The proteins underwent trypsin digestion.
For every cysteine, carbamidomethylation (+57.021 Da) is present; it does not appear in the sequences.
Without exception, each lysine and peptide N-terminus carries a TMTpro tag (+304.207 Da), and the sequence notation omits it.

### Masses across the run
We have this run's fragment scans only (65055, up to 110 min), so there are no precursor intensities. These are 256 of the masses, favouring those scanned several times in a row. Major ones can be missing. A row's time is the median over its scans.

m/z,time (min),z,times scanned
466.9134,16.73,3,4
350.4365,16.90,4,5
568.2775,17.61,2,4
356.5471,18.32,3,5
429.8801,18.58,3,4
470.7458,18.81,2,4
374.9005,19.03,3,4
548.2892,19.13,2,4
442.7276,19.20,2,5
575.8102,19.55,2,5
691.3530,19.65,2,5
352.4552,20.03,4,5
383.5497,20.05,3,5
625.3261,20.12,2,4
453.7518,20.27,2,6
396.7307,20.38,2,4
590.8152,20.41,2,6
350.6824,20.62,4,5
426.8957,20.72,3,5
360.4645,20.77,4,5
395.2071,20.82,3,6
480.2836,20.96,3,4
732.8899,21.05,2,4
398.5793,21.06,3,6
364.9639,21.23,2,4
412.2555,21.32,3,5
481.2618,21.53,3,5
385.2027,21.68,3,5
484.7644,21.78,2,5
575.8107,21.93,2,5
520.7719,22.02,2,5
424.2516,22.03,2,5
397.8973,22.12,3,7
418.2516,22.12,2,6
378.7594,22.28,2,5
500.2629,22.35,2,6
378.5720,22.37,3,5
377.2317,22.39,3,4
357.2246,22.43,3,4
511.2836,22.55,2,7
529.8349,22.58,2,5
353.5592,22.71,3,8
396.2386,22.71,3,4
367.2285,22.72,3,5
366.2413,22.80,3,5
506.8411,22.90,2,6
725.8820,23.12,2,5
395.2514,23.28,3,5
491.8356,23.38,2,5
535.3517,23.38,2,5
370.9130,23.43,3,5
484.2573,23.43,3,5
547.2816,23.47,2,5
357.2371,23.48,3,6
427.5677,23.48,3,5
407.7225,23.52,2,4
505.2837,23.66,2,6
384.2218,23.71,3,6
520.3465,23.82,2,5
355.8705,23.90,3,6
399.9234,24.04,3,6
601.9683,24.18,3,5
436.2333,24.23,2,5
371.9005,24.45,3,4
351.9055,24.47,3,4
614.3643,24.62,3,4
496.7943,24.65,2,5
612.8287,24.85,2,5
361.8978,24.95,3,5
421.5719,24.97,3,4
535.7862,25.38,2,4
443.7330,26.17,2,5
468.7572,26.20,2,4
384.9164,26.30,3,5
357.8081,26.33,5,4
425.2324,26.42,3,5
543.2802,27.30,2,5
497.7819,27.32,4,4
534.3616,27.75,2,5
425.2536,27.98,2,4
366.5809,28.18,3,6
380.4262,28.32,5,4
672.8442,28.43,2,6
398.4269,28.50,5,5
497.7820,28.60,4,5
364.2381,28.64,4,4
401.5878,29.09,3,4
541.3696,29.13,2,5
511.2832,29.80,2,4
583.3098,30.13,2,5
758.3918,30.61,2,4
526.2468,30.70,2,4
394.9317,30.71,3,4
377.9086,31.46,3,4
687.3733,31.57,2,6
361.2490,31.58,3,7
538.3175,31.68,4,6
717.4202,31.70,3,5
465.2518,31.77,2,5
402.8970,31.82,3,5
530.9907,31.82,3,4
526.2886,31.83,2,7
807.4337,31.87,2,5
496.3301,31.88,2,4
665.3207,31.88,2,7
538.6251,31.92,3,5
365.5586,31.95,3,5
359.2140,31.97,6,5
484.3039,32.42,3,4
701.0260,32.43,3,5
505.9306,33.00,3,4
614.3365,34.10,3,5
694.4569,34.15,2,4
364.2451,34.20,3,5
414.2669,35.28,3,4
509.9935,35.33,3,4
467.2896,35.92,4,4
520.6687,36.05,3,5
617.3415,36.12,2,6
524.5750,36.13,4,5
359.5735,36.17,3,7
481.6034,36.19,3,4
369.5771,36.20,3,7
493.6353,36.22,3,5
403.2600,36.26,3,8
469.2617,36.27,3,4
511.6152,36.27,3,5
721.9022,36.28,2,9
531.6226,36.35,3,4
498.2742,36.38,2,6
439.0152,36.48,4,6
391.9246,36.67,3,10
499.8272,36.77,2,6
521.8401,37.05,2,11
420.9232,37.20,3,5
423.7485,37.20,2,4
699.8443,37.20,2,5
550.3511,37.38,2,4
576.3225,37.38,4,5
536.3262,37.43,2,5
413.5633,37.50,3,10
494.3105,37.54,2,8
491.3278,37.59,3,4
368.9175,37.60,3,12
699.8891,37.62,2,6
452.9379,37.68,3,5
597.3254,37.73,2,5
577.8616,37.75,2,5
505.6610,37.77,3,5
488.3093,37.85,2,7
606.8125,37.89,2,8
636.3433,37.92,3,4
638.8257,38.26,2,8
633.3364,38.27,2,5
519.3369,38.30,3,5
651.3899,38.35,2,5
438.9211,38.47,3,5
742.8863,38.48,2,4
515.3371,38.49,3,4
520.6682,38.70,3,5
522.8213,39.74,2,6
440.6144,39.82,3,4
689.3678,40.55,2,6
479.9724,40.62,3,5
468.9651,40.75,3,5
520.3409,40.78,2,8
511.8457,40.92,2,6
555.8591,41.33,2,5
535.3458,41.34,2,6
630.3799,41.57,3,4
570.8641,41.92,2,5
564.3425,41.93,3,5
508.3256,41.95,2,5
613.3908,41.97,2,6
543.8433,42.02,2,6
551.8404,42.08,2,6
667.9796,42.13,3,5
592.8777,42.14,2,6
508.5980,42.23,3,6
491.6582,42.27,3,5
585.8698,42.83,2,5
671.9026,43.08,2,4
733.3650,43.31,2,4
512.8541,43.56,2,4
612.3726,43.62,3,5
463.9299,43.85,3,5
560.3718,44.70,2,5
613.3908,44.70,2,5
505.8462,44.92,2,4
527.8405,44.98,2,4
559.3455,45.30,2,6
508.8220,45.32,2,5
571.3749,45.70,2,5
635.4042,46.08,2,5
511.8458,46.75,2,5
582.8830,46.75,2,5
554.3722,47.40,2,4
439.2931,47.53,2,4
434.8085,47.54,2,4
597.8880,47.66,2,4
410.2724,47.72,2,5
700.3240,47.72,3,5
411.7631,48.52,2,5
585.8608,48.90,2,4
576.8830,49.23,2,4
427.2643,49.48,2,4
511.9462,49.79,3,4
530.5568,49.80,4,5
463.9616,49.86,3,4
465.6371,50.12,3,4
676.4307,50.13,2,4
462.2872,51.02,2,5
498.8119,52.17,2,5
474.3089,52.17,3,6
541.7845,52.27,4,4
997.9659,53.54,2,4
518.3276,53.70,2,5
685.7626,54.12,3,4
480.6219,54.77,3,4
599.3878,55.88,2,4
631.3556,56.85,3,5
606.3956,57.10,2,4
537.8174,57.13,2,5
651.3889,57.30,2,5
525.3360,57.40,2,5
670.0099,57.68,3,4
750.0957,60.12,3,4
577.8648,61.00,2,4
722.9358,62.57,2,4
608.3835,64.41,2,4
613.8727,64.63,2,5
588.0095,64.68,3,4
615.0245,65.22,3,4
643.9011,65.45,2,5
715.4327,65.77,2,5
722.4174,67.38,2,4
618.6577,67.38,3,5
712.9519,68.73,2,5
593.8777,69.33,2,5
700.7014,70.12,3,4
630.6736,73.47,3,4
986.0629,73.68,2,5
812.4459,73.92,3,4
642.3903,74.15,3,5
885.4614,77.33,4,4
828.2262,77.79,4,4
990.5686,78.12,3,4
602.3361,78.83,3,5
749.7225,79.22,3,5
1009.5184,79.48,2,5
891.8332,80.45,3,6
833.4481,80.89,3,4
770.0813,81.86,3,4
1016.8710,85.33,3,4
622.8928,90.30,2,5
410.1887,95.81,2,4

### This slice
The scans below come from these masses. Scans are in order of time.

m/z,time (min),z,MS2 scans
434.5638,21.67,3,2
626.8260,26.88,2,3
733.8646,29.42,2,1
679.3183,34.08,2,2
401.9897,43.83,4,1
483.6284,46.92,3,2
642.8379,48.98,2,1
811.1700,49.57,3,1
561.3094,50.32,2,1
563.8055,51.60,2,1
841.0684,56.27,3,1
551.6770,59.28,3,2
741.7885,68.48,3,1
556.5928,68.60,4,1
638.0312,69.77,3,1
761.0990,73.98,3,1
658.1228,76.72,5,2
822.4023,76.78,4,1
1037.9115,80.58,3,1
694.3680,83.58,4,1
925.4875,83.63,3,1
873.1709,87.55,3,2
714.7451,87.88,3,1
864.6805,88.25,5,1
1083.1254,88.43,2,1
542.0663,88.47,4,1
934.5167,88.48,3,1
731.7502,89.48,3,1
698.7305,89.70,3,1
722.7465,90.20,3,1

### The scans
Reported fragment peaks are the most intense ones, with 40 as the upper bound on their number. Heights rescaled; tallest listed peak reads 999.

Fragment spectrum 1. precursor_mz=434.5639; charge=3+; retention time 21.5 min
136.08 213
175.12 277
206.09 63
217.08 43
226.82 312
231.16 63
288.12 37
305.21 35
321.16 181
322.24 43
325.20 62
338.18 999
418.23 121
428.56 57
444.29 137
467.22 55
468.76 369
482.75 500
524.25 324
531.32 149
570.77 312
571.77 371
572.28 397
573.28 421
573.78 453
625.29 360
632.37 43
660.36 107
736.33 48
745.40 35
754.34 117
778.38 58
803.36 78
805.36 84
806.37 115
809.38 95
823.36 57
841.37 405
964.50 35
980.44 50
Peak annotations:
175.12: y1 +R
338.18: y2 +Y
467.22: y3 +E
524.25: y4 +G
625.29: y5 +T
754.34: y6 +E
841.37: y7 +S
231.16: b1++ +R
418.23: b5++
964.50: b6 +E
482.75: b6++
321.16: y2-NH3
736.33: y6-H2O
823.36: y7-H2O
531.32: b2-NH3
660.36: b3-NH3
428.56: precursor-H2O+++
217.08: internal-SE
288.12: internal-ETG
136.08: immonium Y
305.21: cleaved tag
ID: RSETGEYR
Reliability: 0.99
Other candidates: -

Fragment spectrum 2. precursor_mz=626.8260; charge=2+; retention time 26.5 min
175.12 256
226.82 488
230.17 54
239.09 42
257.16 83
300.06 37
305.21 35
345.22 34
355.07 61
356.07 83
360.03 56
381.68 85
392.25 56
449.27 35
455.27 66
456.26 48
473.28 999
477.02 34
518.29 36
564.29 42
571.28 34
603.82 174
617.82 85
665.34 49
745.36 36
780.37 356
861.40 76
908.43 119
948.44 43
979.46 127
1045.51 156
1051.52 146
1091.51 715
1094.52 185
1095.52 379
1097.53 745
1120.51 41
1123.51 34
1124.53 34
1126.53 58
Peak annotations:
175.12: y1 +R
345.22: y3 +AV
473.28: y4 +Q
861.40: y8
392.25: b1 +S
449.27: b2 +G
564.29: b3 +S(+27.99)
665.34: b4 +T
780.37: b5 +D
908.43: b6 +Q
979.46: b7 +A
257.16: y2-NH3
455.27: y4-H2O
456.26: y4-NH3
571.28: y5-NH3
617.82: precursor-H2O++
305.21: cleaved tag
ID: SGS(+27.99)TDQAVR
Reliability: 0.75
Other candidates: SGST(+27.99)DQAVR (0.15)
Positional isomers that this scan does not fully resolve.

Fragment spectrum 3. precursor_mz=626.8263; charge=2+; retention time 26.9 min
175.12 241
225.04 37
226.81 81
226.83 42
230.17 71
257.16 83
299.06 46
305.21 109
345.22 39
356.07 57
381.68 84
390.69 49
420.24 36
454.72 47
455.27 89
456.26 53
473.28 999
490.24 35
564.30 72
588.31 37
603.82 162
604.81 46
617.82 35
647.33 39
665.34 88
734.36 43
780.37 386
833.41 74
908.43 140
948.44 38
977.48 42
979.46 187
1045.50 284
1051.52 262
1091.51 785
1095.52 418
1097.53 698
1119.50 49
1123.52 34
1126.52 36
Peak annotations:
175.12: y1 +R
345.22: y3 +AV
473.28: y4 +Q
588.31: y5 +D
833.41: y8 +GST
420.24: b1 +S(+27.99)
564.30: b3 +GS
665.34: b4 +T
780.37: b5 +D
908.43: b6 +Q
979.46: b7 +A
257.16: y2-NH3
455.27: y4-H2O
456.26: y4-NH3
647.33: b4-H2O
617.82: precursor-H2O++
305.21: cleaved tag
ID: S(+27.99)GSTDQAVR
Reliability: 0.90
Other candidates: -

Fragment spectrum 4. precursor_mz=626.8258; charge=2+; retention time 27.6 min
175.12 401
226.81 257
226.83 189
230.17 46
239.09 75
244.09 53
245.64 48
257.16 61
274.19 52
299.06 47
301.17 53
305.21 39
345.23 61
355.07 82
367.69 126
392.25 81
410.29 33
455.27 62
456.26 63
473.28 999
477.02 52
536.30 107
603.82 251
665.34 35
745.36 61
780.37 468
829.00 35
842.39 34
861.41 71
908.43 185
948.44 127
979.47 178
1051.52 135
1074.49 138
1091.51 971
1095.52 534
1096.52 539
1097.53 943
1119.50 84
The same precursor as scan 3. A modification may sit on another residue here, which would move the fragments between the two sites. Shared peaks include that scan's b4, b5, b6, b7, y1, y3 and y4.
Peak annotations:
175.12: y1 +R
274.19: y2 +V
345.23: y3 +A
473.28: y4 +Q
861.41: y8
392.25: b1 +S
536.30: b3 +GS
665.34: b4 +T(+27.99)
780.37: b5 +D
908.43: b6 +Q
979.47: b7 +A
257.16: y2-NH3
455.27: y4-H2O
456.26: y4-NH3
305.21: cleaved tag
ID: SGST(+27.99)DQAVR
Reliability: 0.85
Other candidates: -

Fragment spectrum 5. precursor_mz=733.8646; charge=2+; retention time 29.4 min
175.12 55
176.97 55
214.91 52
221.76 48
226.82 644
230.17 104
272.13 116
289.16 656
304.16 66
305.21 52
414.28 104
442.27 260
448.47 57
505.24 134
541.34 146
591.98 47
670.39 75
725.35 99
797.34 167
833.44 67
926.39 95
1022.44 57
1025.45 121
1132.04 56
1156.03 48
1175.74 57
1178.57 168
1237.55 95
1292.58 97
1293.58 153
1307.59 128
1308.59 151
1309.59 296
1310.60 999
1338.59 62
Peak annotations:
175.12: y1 +R
289.16: y2 +N
505.24: y4 +TD
797.34: y6 +YE
926.39: y7 +E
1025.45: y8 +V
442.27: b1 +H
541.34: b2 +V
670.39: b3 +E
833.44: b4 +Y
1178.57: b7 +ETD
272.13: y2-NH3
414.28: a1
725.35: precursor-NH3++
305.21: cleaved tag
ID: HVEYETDNR
Reliability: 0.99
Other candidates: -

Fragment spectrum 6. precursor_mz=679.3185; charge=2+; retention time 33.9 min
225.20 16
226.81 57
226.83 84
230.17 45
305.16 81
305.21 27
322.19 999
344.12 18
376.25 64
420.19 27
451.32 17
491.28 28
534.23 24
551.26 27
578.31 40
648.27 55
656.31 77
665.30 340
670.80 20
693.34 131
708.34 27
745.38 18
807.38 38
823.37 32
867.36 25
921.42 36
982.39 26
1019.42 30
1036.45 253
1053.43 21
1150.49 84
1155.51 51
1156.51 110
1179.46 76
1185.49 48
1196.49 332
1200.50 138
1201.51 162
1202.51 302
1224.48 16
Peak annotations:
322.19: y2 +FR
551.26: y4 +ND
665.30: y5 +N
867.36: y7 +SD
982.39: y8 +S(+27.99)
376.25: b1 +A
491.28: b2 +S(+27.99)
578.31: b3 +S
693.34: b4 +D
807.38: b5 +N
921.42: b6 +N
1036.45: b7 +D
305.16: y2-NH3
420.19: y3-NH3
534.23: y4-NH3
648.27: y5-NH3
1019.42: b7-NH3
670.80: precursor-NH3++
344.12: internal-DNN
305.21: cleaved tag
ID: AS(+27.99)SDNNDFR
Reliability: 0.90
Other candidates: -

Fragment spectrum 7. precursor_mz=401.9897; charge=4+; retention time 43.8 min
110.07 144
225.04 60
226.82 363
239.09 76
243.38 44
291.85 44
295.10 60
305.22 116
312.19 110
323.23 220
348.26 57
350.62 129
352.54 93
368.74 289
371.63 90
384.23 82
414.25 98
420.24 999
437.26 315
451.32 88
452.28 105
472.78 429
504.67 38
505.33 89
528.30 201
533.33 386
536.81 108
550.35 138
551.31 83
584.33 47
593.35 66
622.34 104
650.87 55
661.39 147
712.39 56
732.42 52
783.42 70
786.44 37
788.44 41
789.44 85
Peak annotations: none made
ID: not identified

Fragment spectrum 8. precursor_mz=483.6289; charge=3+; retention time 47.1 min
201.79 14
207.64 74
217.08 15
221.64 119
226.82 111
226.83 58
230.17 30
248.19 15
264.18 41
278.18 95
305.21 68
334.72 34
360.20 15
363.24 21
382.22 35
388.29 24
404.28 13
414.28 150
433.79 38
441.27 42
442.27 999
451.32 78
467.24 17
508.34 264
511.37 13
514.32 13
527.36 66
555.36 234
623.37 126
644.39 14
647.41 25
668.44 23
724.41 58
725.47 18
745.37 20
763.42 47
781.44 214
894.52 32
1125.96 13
Peak annotations:
451.32: y1 +K
508.34: y2 +G
623.37: y3 +D
724.41: y4 +T
781.44: y5 +G
894.52: y6 +L
442.27: b1 +H
221.64: b1++
555.36: b2 +I
278.18: b2++
668.44: b3 +L
334.72: b3++
725.47: b4 +G
363.24: b4++
763.42: y5-H2O
382.22: y5-H2O++
414.28: a1
527.36: a2
217.08: internal-TD
305.21: cleaved tag
ID: HILGTDGK
Reliability: 0.99
Other candidates: -

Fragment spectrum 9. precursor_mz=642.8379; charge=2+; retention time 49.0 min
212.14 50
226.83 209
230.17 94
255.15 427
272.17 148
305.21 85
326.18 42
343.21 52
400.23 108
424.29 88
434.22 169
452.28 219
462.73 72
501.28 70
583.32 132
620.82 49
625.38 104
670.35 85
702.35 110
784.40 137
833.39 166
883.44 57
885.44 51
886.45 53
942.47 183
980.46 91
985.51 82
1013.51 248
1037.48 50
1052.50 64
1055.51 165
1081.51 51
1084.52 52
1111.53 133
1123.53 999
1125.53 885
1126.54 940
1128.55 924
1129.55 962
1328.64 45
Peak annotations:
272.17: y2 +PR
343.21: y3 +A
400.23: y4 +G
501.28: y5 +T
702.35: y7 +SN
833.39: y8 +M
452.28: b1 +F
583.32: b2 +M
670.35: b3 +S
784.40: b4 +N
885.44: b5 +T
942.47: b6 +G
1013.51: b7 +A
255.15: y2-NH3
326.18: y3-NH3
424.29: a1
985.51: a7
305.21: cleaved tag
886.45: b5 isotope
ID: FMSNTGAPR
Reliability: 0.99
Other candidates: -

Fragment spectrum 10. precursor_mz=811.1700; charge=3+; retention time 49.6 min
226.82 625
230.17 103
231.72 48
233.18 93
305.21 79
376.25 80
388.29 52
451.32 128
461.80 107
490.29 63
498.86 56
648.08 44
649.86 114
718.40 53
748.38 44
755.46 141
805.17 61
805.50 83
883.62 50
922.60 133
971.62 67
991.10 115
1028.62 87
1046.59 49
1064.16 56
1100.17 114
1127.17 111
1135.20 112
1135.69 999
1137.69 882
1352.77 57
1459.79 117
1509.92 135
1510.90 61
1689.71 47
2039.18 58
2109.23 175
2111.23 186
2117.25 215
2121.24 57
Peak annotations:
451.32: y1 +K
883.62: y2 +K
498.86: y3++ +L
1509.92: y8
755.46: y8++
971.62: y9++ +K
648.08: y9+++
376.25: b1 +A
490.29: b2 +N
922.60: b3 +K
461.80: b3++
718.40: b8++
991.10: b10++ +LK
805.17: precursor-H2O+++
805.50: precursor-NH3+++
305.21: cleaved tag
ID: ANKPSAEELKK
Reliability: 0.99
Other candidates: -

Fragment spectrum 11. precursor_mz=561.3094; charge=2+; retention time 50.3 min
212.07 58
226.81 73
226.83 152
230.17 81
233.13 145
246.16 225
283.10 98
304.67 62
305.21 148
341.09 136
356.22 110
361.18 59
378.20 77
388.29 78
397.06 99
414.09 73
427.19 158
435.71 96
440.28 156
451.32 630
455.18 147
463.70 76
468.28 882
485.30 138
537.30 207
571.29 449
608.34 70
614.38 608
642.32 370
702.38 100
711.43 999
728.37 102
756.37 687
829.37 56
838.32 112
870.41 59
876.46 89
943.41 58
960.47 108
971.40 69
Peak annotations:
246.16: y2 +AR
361.18: y3 +D
702.38: y6 +LID
876.46: b5
571.29: y5-H2O
305.21: cleaved tag
ID: DLIDDAR
Reliability: 0.85
Other candidates: -

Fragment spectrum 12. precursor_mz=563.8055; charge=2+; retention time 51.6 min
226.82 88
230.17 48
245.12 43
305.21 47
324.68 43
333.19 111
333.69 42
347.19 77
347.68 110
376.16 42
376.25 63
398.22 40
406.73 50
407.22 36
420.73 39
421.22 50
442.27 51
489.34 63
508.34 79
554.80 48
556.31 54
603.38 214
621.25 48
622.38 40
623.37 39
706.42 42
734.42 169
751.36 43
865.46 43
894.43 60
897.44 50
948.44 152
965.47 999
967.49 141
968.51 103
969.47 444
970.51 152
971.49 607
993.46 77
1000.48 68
Peak annotations:
751.36: y6
376.25: b1 +A
489.34: b2 +I
603.38: b3 +N
734.42: b4 +M
865.46: b5 +M
245.12: y2-NH3
376.16: y3-NH3
621.25: y5-NH3
706.42: a4
554.80: precursor-H2O++
305.21: cleaved tag
ID: AINMMSR
Reliability: 0.99
Other candidates: -

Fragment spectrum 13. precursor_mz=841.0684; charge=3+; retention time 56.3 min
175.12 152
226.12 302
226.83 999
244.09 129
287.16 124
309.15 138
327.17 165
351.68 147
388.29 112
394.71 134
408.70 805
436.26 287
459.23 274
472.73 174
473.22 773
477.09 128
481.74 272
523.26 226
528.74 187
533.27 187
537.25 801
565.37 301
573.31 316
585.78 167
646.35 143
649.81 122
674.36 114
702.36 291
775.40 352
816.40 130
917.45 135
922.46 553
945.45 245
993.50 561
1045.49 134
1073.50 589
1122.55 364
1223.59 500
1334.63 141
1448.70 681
Peak annotations:
175.12: y1 +R
533.27: y5
646.35: y6 +L
775.40: y7 +E
922.46: y8 +F
993.50: y9 +A
1122.55: y10 +E
1223.59: y11 +T
1448.70: y13 +PQ
436.26: b1 +M
573.31: b2 +H
287.16: b2++
702.36: b3 +E
351.68: b3++
816.40: b4 +N
408.70: b4++
945.45: b5 +Q(+0.98)
473.22: b5++
1073.50: b6 +Q
537.25: b6++
585.78: b7++ +P
649.81: b8++ +Q
1334.63: y12-NH3
528.74: b6-NH3++
674.36: a3
917.45: a5
226.12: internal-QP
244.09: internal-EN
309.15: internal-PQT-H2O
327.17: internal-PQT
ID: MHENQ(+0.98)QPQTEAFELSAAER
Reliability: 0.95
Other candidates: -

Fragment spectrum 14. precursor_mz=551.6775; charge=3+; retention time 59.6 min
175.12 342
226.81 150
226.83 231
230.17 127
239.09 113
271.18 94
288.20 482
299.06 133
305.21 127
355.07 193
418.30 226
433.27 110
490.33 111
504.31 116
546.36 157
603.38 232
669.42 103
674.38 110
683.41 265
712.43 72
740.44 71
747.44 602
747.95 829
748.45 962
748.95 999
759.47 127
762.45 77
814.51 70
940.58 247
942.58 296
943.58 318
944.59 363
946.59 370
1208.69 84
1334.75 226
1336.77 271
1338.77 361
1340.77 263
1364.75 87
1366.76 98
Peak annotations:
175.12: y1 +R
288.20: y2 +L
674.38: y6
418.30: b1 +I
490.33: b3++ +KE
683.41: b7++
271.18: y2-NH3
305.21: cleaved tag
ID: IKEISGELR
Reliability: 0.90
Other candidates: IKEISGEIR (0.05)
These differ only by I and L, which have the same mass.

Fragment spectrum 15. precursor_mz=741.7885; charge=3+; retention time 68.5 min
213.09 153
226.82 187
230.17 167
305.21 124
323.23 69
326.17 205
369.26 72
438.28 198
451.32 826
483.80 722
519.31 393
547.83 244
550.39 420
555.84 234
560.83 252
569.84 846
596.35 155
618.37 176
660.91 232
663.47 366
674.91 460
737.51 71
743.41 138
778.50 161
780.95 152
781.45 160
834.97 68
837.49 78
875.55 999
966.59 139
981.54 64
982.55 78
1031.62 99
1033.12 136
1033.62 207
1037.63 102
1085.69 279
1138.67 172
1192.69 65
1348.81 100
Peak annotations:
451.32: y1 +K
550.39: y2 +V
663.47: y3 +L
778.50: y4 +D
875.55: y5 +P
438.28: y5++
1085.69: y7 +PL
737.51: b1 +K
369.26: b1++
966.59: b3 +ND
483.80: b3++
1037.63: b4 +A
519.31: b4++
1138.67: b5 +T
569.84: b5++
618.37: b6++ +P
1348.81: b7 +L
674.91: b7++
780.95: b9++ +PD
837.49: b10++ +L
560.83: b5-H2O++
213.09: internal-PD
326.17: internal-LPD
305.21: cleaved tag
781.45: b9++ isotope
ID: KNDATPLPDLVK
Reliability: 0.99
Other candidates: -

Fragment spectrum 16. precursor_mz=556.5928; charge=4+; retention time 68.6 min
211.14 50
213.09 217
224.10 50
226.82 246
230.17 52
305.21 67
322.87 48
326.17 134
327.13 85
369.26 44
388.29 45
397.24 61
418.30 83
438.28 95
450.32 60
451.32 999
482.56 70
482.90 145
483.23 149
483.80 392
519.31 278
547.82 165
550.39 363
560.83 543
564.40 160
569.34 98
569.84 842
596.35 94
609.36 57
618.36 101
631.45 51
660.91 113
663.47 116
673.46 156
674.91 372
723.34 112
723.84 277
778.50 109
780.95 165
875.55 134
The same neutral mass as scan 15, at another charge and at about the same time. The peaks in common include scan 15's b7++, b9++, y1, y2, y3, y4, y5 and y5++.
Peak annotations:
451.32: y1 +K
550.39: y2 +V
663.47: y3 +L
778.50: y4 +D
875.55: y5 +P
438.28: y5++
369.26: b1++ +K
483.80: b3++ +ND
519.31: b4++ +A
569.84: b5++ +T
618.36: b6++ +P
674.91: b7++ +L
780.95: b9++ +PD
560.83: b5-H2O++
609.36: b6-H2O++
211.14: internal-PL
213.09: internal-PD
326.17: internal-LPD
305.21: cleaved tag
ID: KNDATPLPDLVK
Reliability: 0.99
Other candidates: -

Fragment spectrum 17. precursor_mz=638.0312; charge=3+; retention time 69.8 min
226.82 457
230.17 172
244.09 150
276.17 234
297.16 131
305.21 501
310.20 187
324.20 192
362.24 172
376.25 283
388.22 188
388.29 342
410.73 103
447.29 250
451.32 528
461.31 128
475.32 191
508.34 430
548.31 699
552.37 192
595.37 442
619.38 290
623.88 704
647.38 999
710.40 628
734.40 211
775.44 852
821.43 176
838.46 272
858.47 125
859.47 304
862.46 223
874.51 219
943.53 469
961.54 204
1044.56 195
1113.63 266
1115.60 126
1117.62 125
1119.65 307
Peak annotations:
451.32: y1 +K
508.34: y2 +G
595.37: y3 +S
710.40: y4 +D
838.46: y5 +Q
362.24: b1 +G
548.31: b2 +W
647.38: b3 +V
775.44: b4 +Q
874.51: b5 +V
961.54: b6 +S
821.43: y5-NH3
410.73: y5-H2O++
943.53: b6-H2O
244.09: internal-QD
305.21: cleaved tag
ID: GWVQVSIQDSGK
Reliability: 0.99
Other candidates: -

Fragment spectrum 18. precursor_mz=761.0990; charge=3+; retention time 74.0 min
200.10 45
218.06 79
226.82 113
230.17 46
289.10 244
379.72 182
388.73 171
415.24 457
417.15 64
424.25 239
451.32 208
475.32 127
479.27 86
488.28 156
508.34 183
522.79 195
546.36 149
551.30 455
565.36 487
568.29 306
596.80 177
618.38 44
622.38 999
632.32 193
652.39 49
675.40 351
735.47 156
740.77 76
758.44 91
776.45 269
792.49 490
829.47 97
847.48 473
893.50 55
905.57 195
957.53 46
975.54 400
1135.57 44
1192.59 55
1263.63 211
Peak annotations:
451.32: y1 +K
508.34: y2 +G
565.36: y3 +G
622.38: y4 +G
735.47: y5 +I
792.49: y6 +G
905.57: y7 +L
475.32: b2 +GI
546.36: b3 +A
675.40: b4 +E
776.45: b5 +T
847.48: b6 +A
975.54: b7 +Q
1135.57: b8 +C
1192.59: b9 +G
1263.63: b10 +A
758.44: b5-H2O
829.47: b6-H2O
957.53: b7-H2O
200.10: internal-AQ
218.06: internal-CG
289.10: internal-QC
417.15: internal-AQCG
ID: GIAETAQCGAILGIGGGK
Reliability: 0.99
Other candidates: -

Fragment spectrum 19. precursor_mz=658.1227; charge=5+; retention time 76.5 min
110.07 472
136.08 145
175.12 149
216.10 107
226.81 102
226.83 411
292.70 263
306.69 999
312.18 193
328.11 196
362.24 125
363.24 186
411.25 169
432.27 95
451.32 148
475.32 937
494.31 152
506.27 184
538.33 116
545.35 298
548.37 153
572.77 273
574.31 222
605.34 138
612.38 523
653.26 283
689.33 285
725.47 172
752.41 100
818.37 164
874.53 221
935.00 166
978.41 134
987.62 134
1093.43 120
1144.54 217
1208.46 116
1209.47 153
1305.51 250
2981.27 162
Peak annotations:
175.12: y1 +R
312.18: y2 +H
411.25: y3 +V
574.31: y4 +Y
689.33: y5 +D
818.37: y6 +E
978.41: y7 +C
1093.43: y8 +D
1208.46: y9 +D
1305.51: y10 +P
653.26: y10++
362.24: b1 +G
475.32: b2 +L
612.38: b3 +H
306.69: b3++
725.47: b4 +I
363.24: b4++
935.00: b14++
538.33: b8-H2O++
328.11: internal-PDD
506.27: internal-PAVTH
605.34: internal-PAVTHV
110.07: immonium H
136.08: immonium Y
1209.47: y9 isotope
ID: GLHIPAVTHVFNYDLPDDCEDYVHR
Reliability: 0.99
Other candidates: -

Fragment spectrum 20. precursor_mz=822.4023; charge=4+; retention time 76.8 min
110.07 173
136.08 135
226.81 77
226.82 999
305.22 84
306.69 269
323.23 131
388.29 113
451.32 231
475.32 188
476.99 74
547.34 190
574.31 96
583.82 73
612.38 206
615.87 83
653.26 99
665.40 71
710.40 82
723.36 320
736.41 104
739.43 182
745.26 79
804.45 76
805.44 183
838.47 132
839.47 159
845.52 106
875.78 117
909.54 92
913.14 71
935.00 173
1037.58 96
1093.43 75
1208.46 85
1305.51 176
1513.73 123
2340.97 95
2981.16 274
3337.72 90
Same neutral mass as scan 19, in a different charge state and at about the same time. Recurring here: scan 19's b3, b3++, b14++, y4, y8, y9, y10 and y10++.
Peak annotations:
574.31: y4
1093.43: y8
1208.46: y9 +D
1305.51: y10 +P
653.26: y10++
475.32: b2 +GL
612.38: b3 +H
306.69: b3++
547.34: b8++
615.87: b9++ +H
665.40: b10++ +V
935.00: b14++
110.07: immonium H
136.08: immonium Y
305.22: cleaved tag
ID: GLHIPAVTHVFNYDLPDDCEDYVHR
Reliability: 0.90
Other candidates: -

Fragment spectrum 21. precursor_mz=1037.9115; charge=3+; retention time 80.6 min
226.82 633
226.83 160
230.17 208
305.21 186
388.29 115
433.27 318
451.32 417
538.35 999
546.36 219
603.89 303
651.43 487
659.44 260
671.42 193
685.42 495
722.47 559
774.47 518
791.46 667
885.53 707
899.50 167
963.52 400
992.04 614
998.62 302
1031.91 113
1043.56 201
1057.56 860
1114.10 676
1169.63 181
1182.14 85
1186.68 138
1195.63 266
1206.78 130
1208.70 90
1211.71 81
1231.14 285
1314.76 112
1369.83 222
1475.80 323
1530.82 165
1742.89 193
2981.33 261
Peak annotations:
451.32: y1 +K
538.35: y2 +S
651.43: y3 +I
722.47: y4 +A
885.53: y5 +Y
998.62: y6 +I
1186.68: y8 +GM
1530.82: y11 +SEQ
1742.89: y13 +PD
1169.63: y15++ +KY
433.27: b1 +Q
546.36: b2 +L
659.44: b3 +L
774.47: b4 +D
1206.78: b5 +K
603.89: b5++
1369.83: b6 +Y
685.42: b6++
791.46: b8++ +PD
899.50: b10++ +SE
963.52: b11++ +Q
992.04: b12++ +G
1057.56: b13++ +M
1114.10: b14++ +I
1195.63: b15++ +Y
1231.14: b16++ +A
1031.91: precursor-H2O+++
305.21: cleaved tag
ID: QLLDKYPDSEQGMIYAISK
Reliability: 0.99
Other candidates: -

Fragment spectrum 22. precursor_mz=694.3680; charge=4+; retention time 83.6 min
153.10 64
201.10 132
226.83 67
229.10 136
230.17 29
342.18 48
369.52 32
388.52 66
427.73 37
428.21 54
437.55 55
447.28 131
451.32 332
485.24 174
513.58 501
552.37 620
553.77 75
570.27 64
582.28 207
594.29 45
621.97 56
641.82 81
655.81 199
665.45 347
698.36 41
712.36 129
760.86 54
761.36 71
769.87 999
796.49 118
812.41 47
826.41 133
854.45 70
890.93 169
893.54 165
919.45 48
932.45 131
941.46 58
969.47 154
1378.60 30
Peak annotations:
451.32: y1 +K
552.37: y2 +T
665.45: y3 +L
796.49: y4 +M
893.54: y5 +P
447.28: y5++
854.45: b4
427.73: b4++
969.47: b5 +D
485.24: b5++
553.77: b6++ +H
369.52: b6+++
582.28: b7++ +G
388.52: b7+++
655.81: b8++ +F
437.55: b8+++
712.36: b9++ +L
769.87: b10++ +D
513.58: b10+++
826.41: b11++ +I
890.93: b12++ +E
594.29: b12+++
941.46: b13++ +T
760.86: b10-H2O++
761.36: b10-NH3++
932.45: b13-H2O++
201.10: internal-PM-CO
229.10: internal-PM
342.18: internal-PML
ID: RFMDDHGFLDIETPMLTK
Reliability: 0.99
Other candidates: -

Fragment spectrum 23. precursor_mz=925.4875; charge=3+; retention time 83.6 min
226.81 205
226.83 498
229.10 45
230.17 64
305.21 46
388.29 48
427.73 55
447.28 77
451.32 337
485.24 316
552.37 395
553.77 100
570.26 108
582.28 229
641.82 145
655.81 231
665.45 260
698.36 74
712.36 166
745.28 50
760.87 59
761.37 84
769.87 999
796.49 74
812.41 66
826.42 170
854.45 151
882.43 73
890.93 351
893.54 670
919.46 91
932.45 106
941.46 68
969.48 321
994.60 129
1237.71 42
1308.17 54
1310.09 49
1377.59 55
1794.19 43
Same neutral mass as scan 22, at another charge and at about the same time. Shared peaks include that scan's b12++, b13++, y1, y2, y3, y4, y5 and y5++.
Peak annotations:
451.32: y1 +K
552.37: y2 +T
665.45: y3 +L
796.49: y4 +M
893.54: y5 +P
447.28: y5++
994.60: y6 +T
854.45: b4
427.73: b4++
969.48: b5 +D
485.24: b5++
553.77: b6++ +H
582.28: b7++ +G
655.81: b8++ +F
712.36: b9++ +L
769.87: b10++ +D
826.42: b11++ +I
890.93: b12++ +E
941.46: b13++ +T
760.87: b10-H2O++
761.37: b10-NH3++
882.43: b12-NH3++
932.45: b13-H2O++
229.10: internal-PM
305.21: cleaved tag
ID: RFMDDHGFLDIETPMLTK
Reliability: 0.99
Other candidates: -

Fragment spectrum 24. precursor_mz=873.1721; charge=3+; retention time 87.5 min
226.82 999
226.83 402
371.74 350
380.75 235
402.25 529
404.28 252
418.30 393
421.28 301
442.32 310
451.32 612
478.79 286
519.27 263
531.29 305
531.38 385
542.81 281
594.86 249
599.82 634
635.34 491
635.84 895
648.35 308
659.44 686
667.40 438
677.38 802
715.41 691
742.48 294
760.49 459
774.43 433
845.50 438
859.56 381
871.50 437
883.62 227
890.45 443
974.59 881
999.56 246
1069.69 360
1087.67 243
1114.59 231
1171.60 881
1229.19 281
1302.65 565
Peak annotations:
451.32: y1 +K
883.62: y2 +K
442.32: y2++
1069.69: y4 +AD
404.28: b1 +V
648.35: b3 +ED
890.45: b6 +AGN
ID: VEDAGNFLDALVADKK
Reliability: 0.90
Other candidates: -

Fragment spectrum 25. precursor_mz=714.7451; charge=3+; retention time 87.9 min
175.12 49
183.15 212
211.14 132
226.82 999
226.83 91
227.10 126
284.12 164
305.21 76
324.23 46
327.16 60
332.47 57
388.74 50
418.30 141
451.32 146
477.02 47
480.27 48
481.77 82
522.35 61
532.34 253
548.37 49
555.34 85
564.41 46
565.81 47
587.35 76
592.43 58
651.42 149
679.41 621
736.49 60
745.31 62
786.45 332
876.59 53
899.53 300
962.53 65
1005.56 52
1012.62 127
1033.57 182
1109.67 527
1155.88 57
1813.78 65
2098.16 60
Peak annotations:
175.12: y1 +R
587.35: y5
786.45: y7 +AQ
899.53: y8 +L
1012.62: y9 +L
1109.67: y10 +P
555.34: y10++
418.30: b1 +I
532.34: b2 +N
679.41: b3 +F
962.53: b6 +PEG
1033.57: b7 +A
651.42: a3
1005.56: a7
183.15: internal-PL-CO
211.14: internal-PL
227.10: internal-PE
284.12: internal-PEG
324.23: internal-PLL
305.21: cleaved tag
ID: INFPEGAPLLAQAELVR
Reliability: 0.99
Other candidates: -

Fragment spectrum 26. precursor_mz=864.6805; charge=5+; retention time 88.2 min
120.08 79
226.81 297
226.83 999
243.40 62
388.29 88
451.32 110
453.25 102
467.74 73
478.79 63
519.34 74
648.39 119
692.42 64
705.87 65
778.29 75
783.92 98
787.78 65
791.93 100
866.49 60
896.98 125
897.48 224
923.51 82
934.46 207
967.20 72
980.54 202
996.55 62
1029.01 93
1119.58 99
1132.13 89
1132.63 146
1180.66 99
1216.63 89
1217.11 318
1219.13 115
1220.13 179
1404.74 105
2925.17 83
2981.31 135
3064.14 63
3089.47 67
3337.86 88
Peak annotations:
934.46: y8
467.74: y8++
1404.74: y12
1132.13: y17++
1180.66: y18++ +P
519.34: b2 +TL
648.39: b3 +E
1119.58: b7
923.51: b10++ +FFK
980.54: b11++ +N
120.08: immonium F
1132.63: y17++ isotope
ID: TLEQEVDFFKNPPTVEKPFIIPAYEGEIR
Reliability: 0.90
Other candidates: -

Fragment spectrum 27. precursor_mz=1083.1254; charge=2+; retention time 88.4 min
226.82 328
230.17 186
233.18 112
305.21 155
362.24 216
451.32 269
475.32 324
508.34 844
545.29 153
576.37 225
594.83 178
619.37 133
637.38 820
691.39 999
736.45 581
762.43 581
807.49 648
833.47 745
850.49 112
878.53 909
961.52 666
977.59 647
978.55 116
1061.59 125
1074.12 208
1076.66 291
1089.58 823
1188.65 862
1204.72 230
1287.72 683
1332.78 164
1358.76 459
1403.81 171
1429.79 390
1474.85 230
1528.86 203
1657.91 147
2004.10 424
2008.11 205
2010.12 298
Peak annotations:
451.32: y1 +K
508.34: y2 +G
637.38: y3 +E
736.45: y4 +V
807.49: y5 +A
878.53: y6 +A
977.59: y7 +V
1076.66: y8 +V
1204.72: y9 +Q
1332.78: y10 +Q
1403.81: y11 +A
1474.85: y12 +A
362.24: b1 +G
475.32: b2 +L
576.37: b3 +T
691.39: b4 +D
762.43: b5 +A
833.47: b6 +A
961.52: b7 +Q
1089.58: b8 +Q
1188.65: b9 +V
1287.72: b10 +V
1358.76: b11 +A
1429.79: b12 +A
1528.86: b13 +V
1657.91: b14 +E
619.37: y3-H2O
1061.59: a8
1074.12: precursor-H2O++
305.21: cleaved tag
ID: GLTDAAQQVVAAVEGK
Reliability: 0.99
Other candidates: -

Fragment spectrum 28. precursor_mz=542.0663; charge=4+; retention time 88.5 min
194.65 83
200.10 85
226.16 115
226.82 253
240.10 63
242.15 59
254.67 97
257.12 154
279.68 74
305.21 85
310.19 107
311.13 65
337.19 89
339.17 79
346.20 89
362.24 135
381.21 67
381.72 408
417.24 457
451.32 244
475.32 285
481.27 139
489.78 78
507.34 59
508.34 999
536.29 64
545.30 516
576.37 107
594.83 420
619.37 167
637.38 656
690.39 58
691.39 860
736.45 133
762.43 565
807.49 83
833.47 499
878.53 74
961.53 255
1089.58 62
The same neutral mass as scan 27, at another charge and at about the same time. Shared peaks include scan 27's b7, b8, y1, y2, y3, y4, y5 and y6.
Peak annotations:
451.32: y1 +K
226.16: y1++
508.34: y2 +G
254.67: y2++
637.38: y3 +E
736.45: y4 +V
807.49: y5 +A
878.53: y6 +A
362.24: b1 +G
475.32: b2 +L
576.37: b3 +T
691.39: b4 +D
762.43: b5 +A
833.47: b6 +A
961.53: b7 +Q
1089.58: b8 +Q
619.37: y3-H2O
310.19: y3-H2O++
200.10: internal-AQ
242.15: internal-VAA
257.12: internal-QQ
305.21: cleaved tag
ID: GLTDAAQQVVAAVEGK
Reliability: 0.99
Other candidates: -

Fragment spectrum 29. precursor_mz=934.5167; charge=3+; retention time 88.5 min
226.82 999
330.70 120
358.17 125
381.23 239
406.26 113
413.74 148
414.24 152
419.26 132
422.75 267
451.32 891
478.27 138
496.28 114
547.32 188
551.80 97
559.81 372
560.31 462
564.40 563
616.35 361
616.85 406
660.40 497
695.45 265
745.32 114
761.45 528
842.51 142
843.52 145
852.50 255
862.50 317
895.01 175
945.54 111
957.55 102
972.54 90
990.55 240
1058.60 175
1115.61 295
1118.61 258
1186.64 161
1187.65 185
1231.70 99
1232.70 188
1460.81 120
Peak annotations:
451.32: y1 +K
564.40: y2 +L
695.45: y3 +M
842.51: y4 +F
957.55: y5 +D
1058.60: y6 +T
1115.61: y7 +G
1186.64: y8 +A
419.26: b1 +N
547.32: b2 +Q
660.40: b3 +L
761.45: b4 +T
862.50: b5 +T
990.55: b6 +Q
1118.61: b7 +Q
1231.70: b8 +L
972.54: b6-H2O
358.17: internal-TQQ
843.52: y4 isotope
1187.65: y8 isotope
ID: NQLTTQQLIN(+0.98)GVAGTDFMLK
Reliability: 0.90
Other candidates: -

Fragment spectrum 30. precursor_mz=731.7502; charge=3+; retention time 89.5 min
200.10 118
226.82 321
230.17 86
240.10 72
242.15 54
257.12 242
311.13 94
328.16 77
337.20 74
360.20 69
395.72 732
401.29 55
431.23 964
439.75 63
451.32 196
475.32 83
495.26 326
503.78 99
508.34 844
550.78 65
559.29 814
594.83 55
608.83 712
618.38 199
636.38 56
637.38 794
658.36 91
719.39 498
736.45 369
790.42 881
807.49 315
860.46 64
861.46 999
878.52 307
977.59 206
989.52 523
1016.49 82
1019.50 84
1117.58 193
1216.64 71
Compared with scan 27, the neutral mass is about 27.99 Da heavier. Shared peaks include scan 27's b2, y1, y2, y3, y4, y5, y6 and y7. Shifted by that mass: that scan's b4 to 719.39, b5 to 790.42, b6 to 861.46, b7 to 989.52, b8 to 1117.58.
Peak annotations:
451.32: y1 +K
508.34: y2 +G
637.38: y3 +E
736.45: y4 +V
807.49: y5 +A
878.52: y6 +A
977.59: y7 +V
475.32: b2 +GL
719.39: b4 +T(+27.99)D
790.42: b5 +A
861.46: b6 +A
989.52: b7 +Q
1117.58: b8 +Q
1216.64: b9 +V
200.10: internal-AQ
242.15: internal-VAA
257.12: internal-QQ
328.16: internal-AQQ
ID: GLT(+27.99)DAAQQVVAAVEGK
Reliability: 0.85
Other candidates: -

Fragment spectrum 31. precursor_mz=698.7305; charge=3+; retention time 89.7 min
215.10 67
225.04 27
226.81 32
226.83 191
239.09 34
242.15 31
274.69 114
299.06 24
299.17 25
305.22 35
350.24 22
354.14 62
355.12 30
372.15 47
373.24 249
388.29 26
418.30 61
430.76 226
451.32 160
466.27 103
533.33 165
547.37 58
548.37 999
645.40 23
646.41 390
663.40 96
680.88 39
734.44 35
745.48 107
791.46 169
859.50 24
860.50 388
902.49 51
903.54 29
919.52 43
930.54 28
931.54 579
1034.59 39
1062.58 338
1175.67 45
Peak annotations:
451.32: y1 +K
548.37: y2 +P
274.69: y2++
663.40: y3 +D
734.44: y4 +A
791.46: y5 +G
919.52: y6 +Q
418.30: b1 +L
533.33: b2 +D
646.41: b3 +L
745.48: b4 +V
860.50: b5 +D
931.54: b6 +A
1062.58: b7 +M
1175.67: b8 +I
902.49: y6-NH3
903.54: a6
1034.59: a7
215.10: internal-VD
242.15: internal-IQ
299.17: internal-IQG
372.15: internal-QGAD
305.22: cleaved tag
ID: LDLVDAMIQGADPK
Reliability: 0.99
Other candidates: -

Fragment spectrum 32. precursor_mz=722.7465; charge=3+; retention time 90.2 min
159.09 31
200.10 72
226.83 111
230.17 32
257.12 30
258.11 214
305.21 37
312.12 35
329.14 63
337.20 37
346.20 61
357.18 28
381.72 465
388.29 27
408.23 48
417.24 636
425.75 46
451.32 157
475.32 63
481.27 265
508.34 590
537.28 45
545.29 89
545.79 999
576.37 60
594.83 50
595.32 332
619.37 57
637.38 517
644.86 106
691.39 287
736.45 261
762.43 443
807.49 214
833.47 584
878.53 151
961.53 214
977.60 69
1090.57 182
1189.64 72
Relative to scan 27, the neutral mass is about 0.98 Da heavier. Shared peaks include scan 27's b7, y1, y2, y3, y4, y5, y6 and y7. Shifted by that mass: scan 27's b8 to 1090.57, b9 to 1189.64.
Peak annotations:
451.32: y1 +K
508.34: y2 +G
637.38: y3 +E
736.45: y4 +V
807.49: y5 +A
878.53: y6 +A
977.60: y7 +V
475.32: b2 +GL
576.37: b3 +T
691.39: b4 +D
762.43: b5 +A
833.47: b6 +A
961.53: b7 +Q
1090.57: b8 +Q(+0.98)
1189.64: b9 +V
619.37: y3-H2O
200.10: internal-AQ
258.11: internal-QQ(+0.98)
329.14: internal-AQQ(+0.98)
357.18: internal-QQ(+0.98)V
305.21: cleaved tag
ID: GLTDAAQQ(+0.98)VVAAVEGK
Reliability: 0.99
Other candidates: -

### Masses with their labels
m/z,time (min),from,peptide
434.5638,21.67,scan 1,RSETGEYR
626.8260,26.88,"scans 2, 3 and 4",S(+27.99)GSTDQAVR
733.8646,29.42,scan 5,HVEYETDNR
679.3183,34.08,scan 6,AS(+27.99)SDNNDFR
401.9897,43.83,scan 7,no label
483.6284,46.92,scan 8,HILGTDGK
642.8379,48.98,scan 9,FMSNTGAPR
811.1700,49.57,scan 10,ANKPSAEELKK
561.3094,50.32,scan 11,DLIDDAR
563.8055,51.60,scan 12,AINMMSR
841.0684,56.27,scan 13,MHENQ(+0.98)QPQTEAFELSAAER
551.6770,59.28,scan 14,IKEISGELR
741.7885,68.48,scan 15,KNDATPLPDLVK
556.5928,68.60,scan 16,KNDATPLPDLVK
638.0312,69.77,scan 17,GWVQVSIQDSGK
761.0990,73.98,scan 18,GIAETAQCGAILGIGGGK
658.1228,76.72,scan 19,GLHIPAVTHVFNYDLPDDCEDYVHR
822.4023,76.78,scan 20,GLHIPAVTHVFNYDLPDDCEDYVHR
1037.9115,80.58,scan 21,QLLDKYPDSEQGMIYAISK
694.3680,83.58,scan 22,RFMDDHGFLDIETPMLTK
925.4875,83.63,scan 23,RFMDDHGFLDIETPMLTK
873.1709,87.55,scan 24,VEDAGNFLDALVADKK
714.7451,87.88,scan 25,INFPEGAPLLAQAELVR
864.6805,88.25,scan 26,TLEQEVDFFKNPPTVEKPFIIPAYEGEIR
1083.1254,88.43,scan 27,GLTDAAQQVVAAVEGK
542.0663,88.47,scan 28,GLTDAAQQVVAAVEGK
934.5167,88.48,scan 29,NQLTTQQLIN(+0.98)GVAGTDFMLK
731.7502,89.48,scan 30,GLT(+27.99)DAAQQVVAAVEGK
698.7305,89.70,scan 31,LDLVDAMIQGADPK
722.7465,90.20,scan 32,GLTDAAQQ(+0.98)VVAAVEGK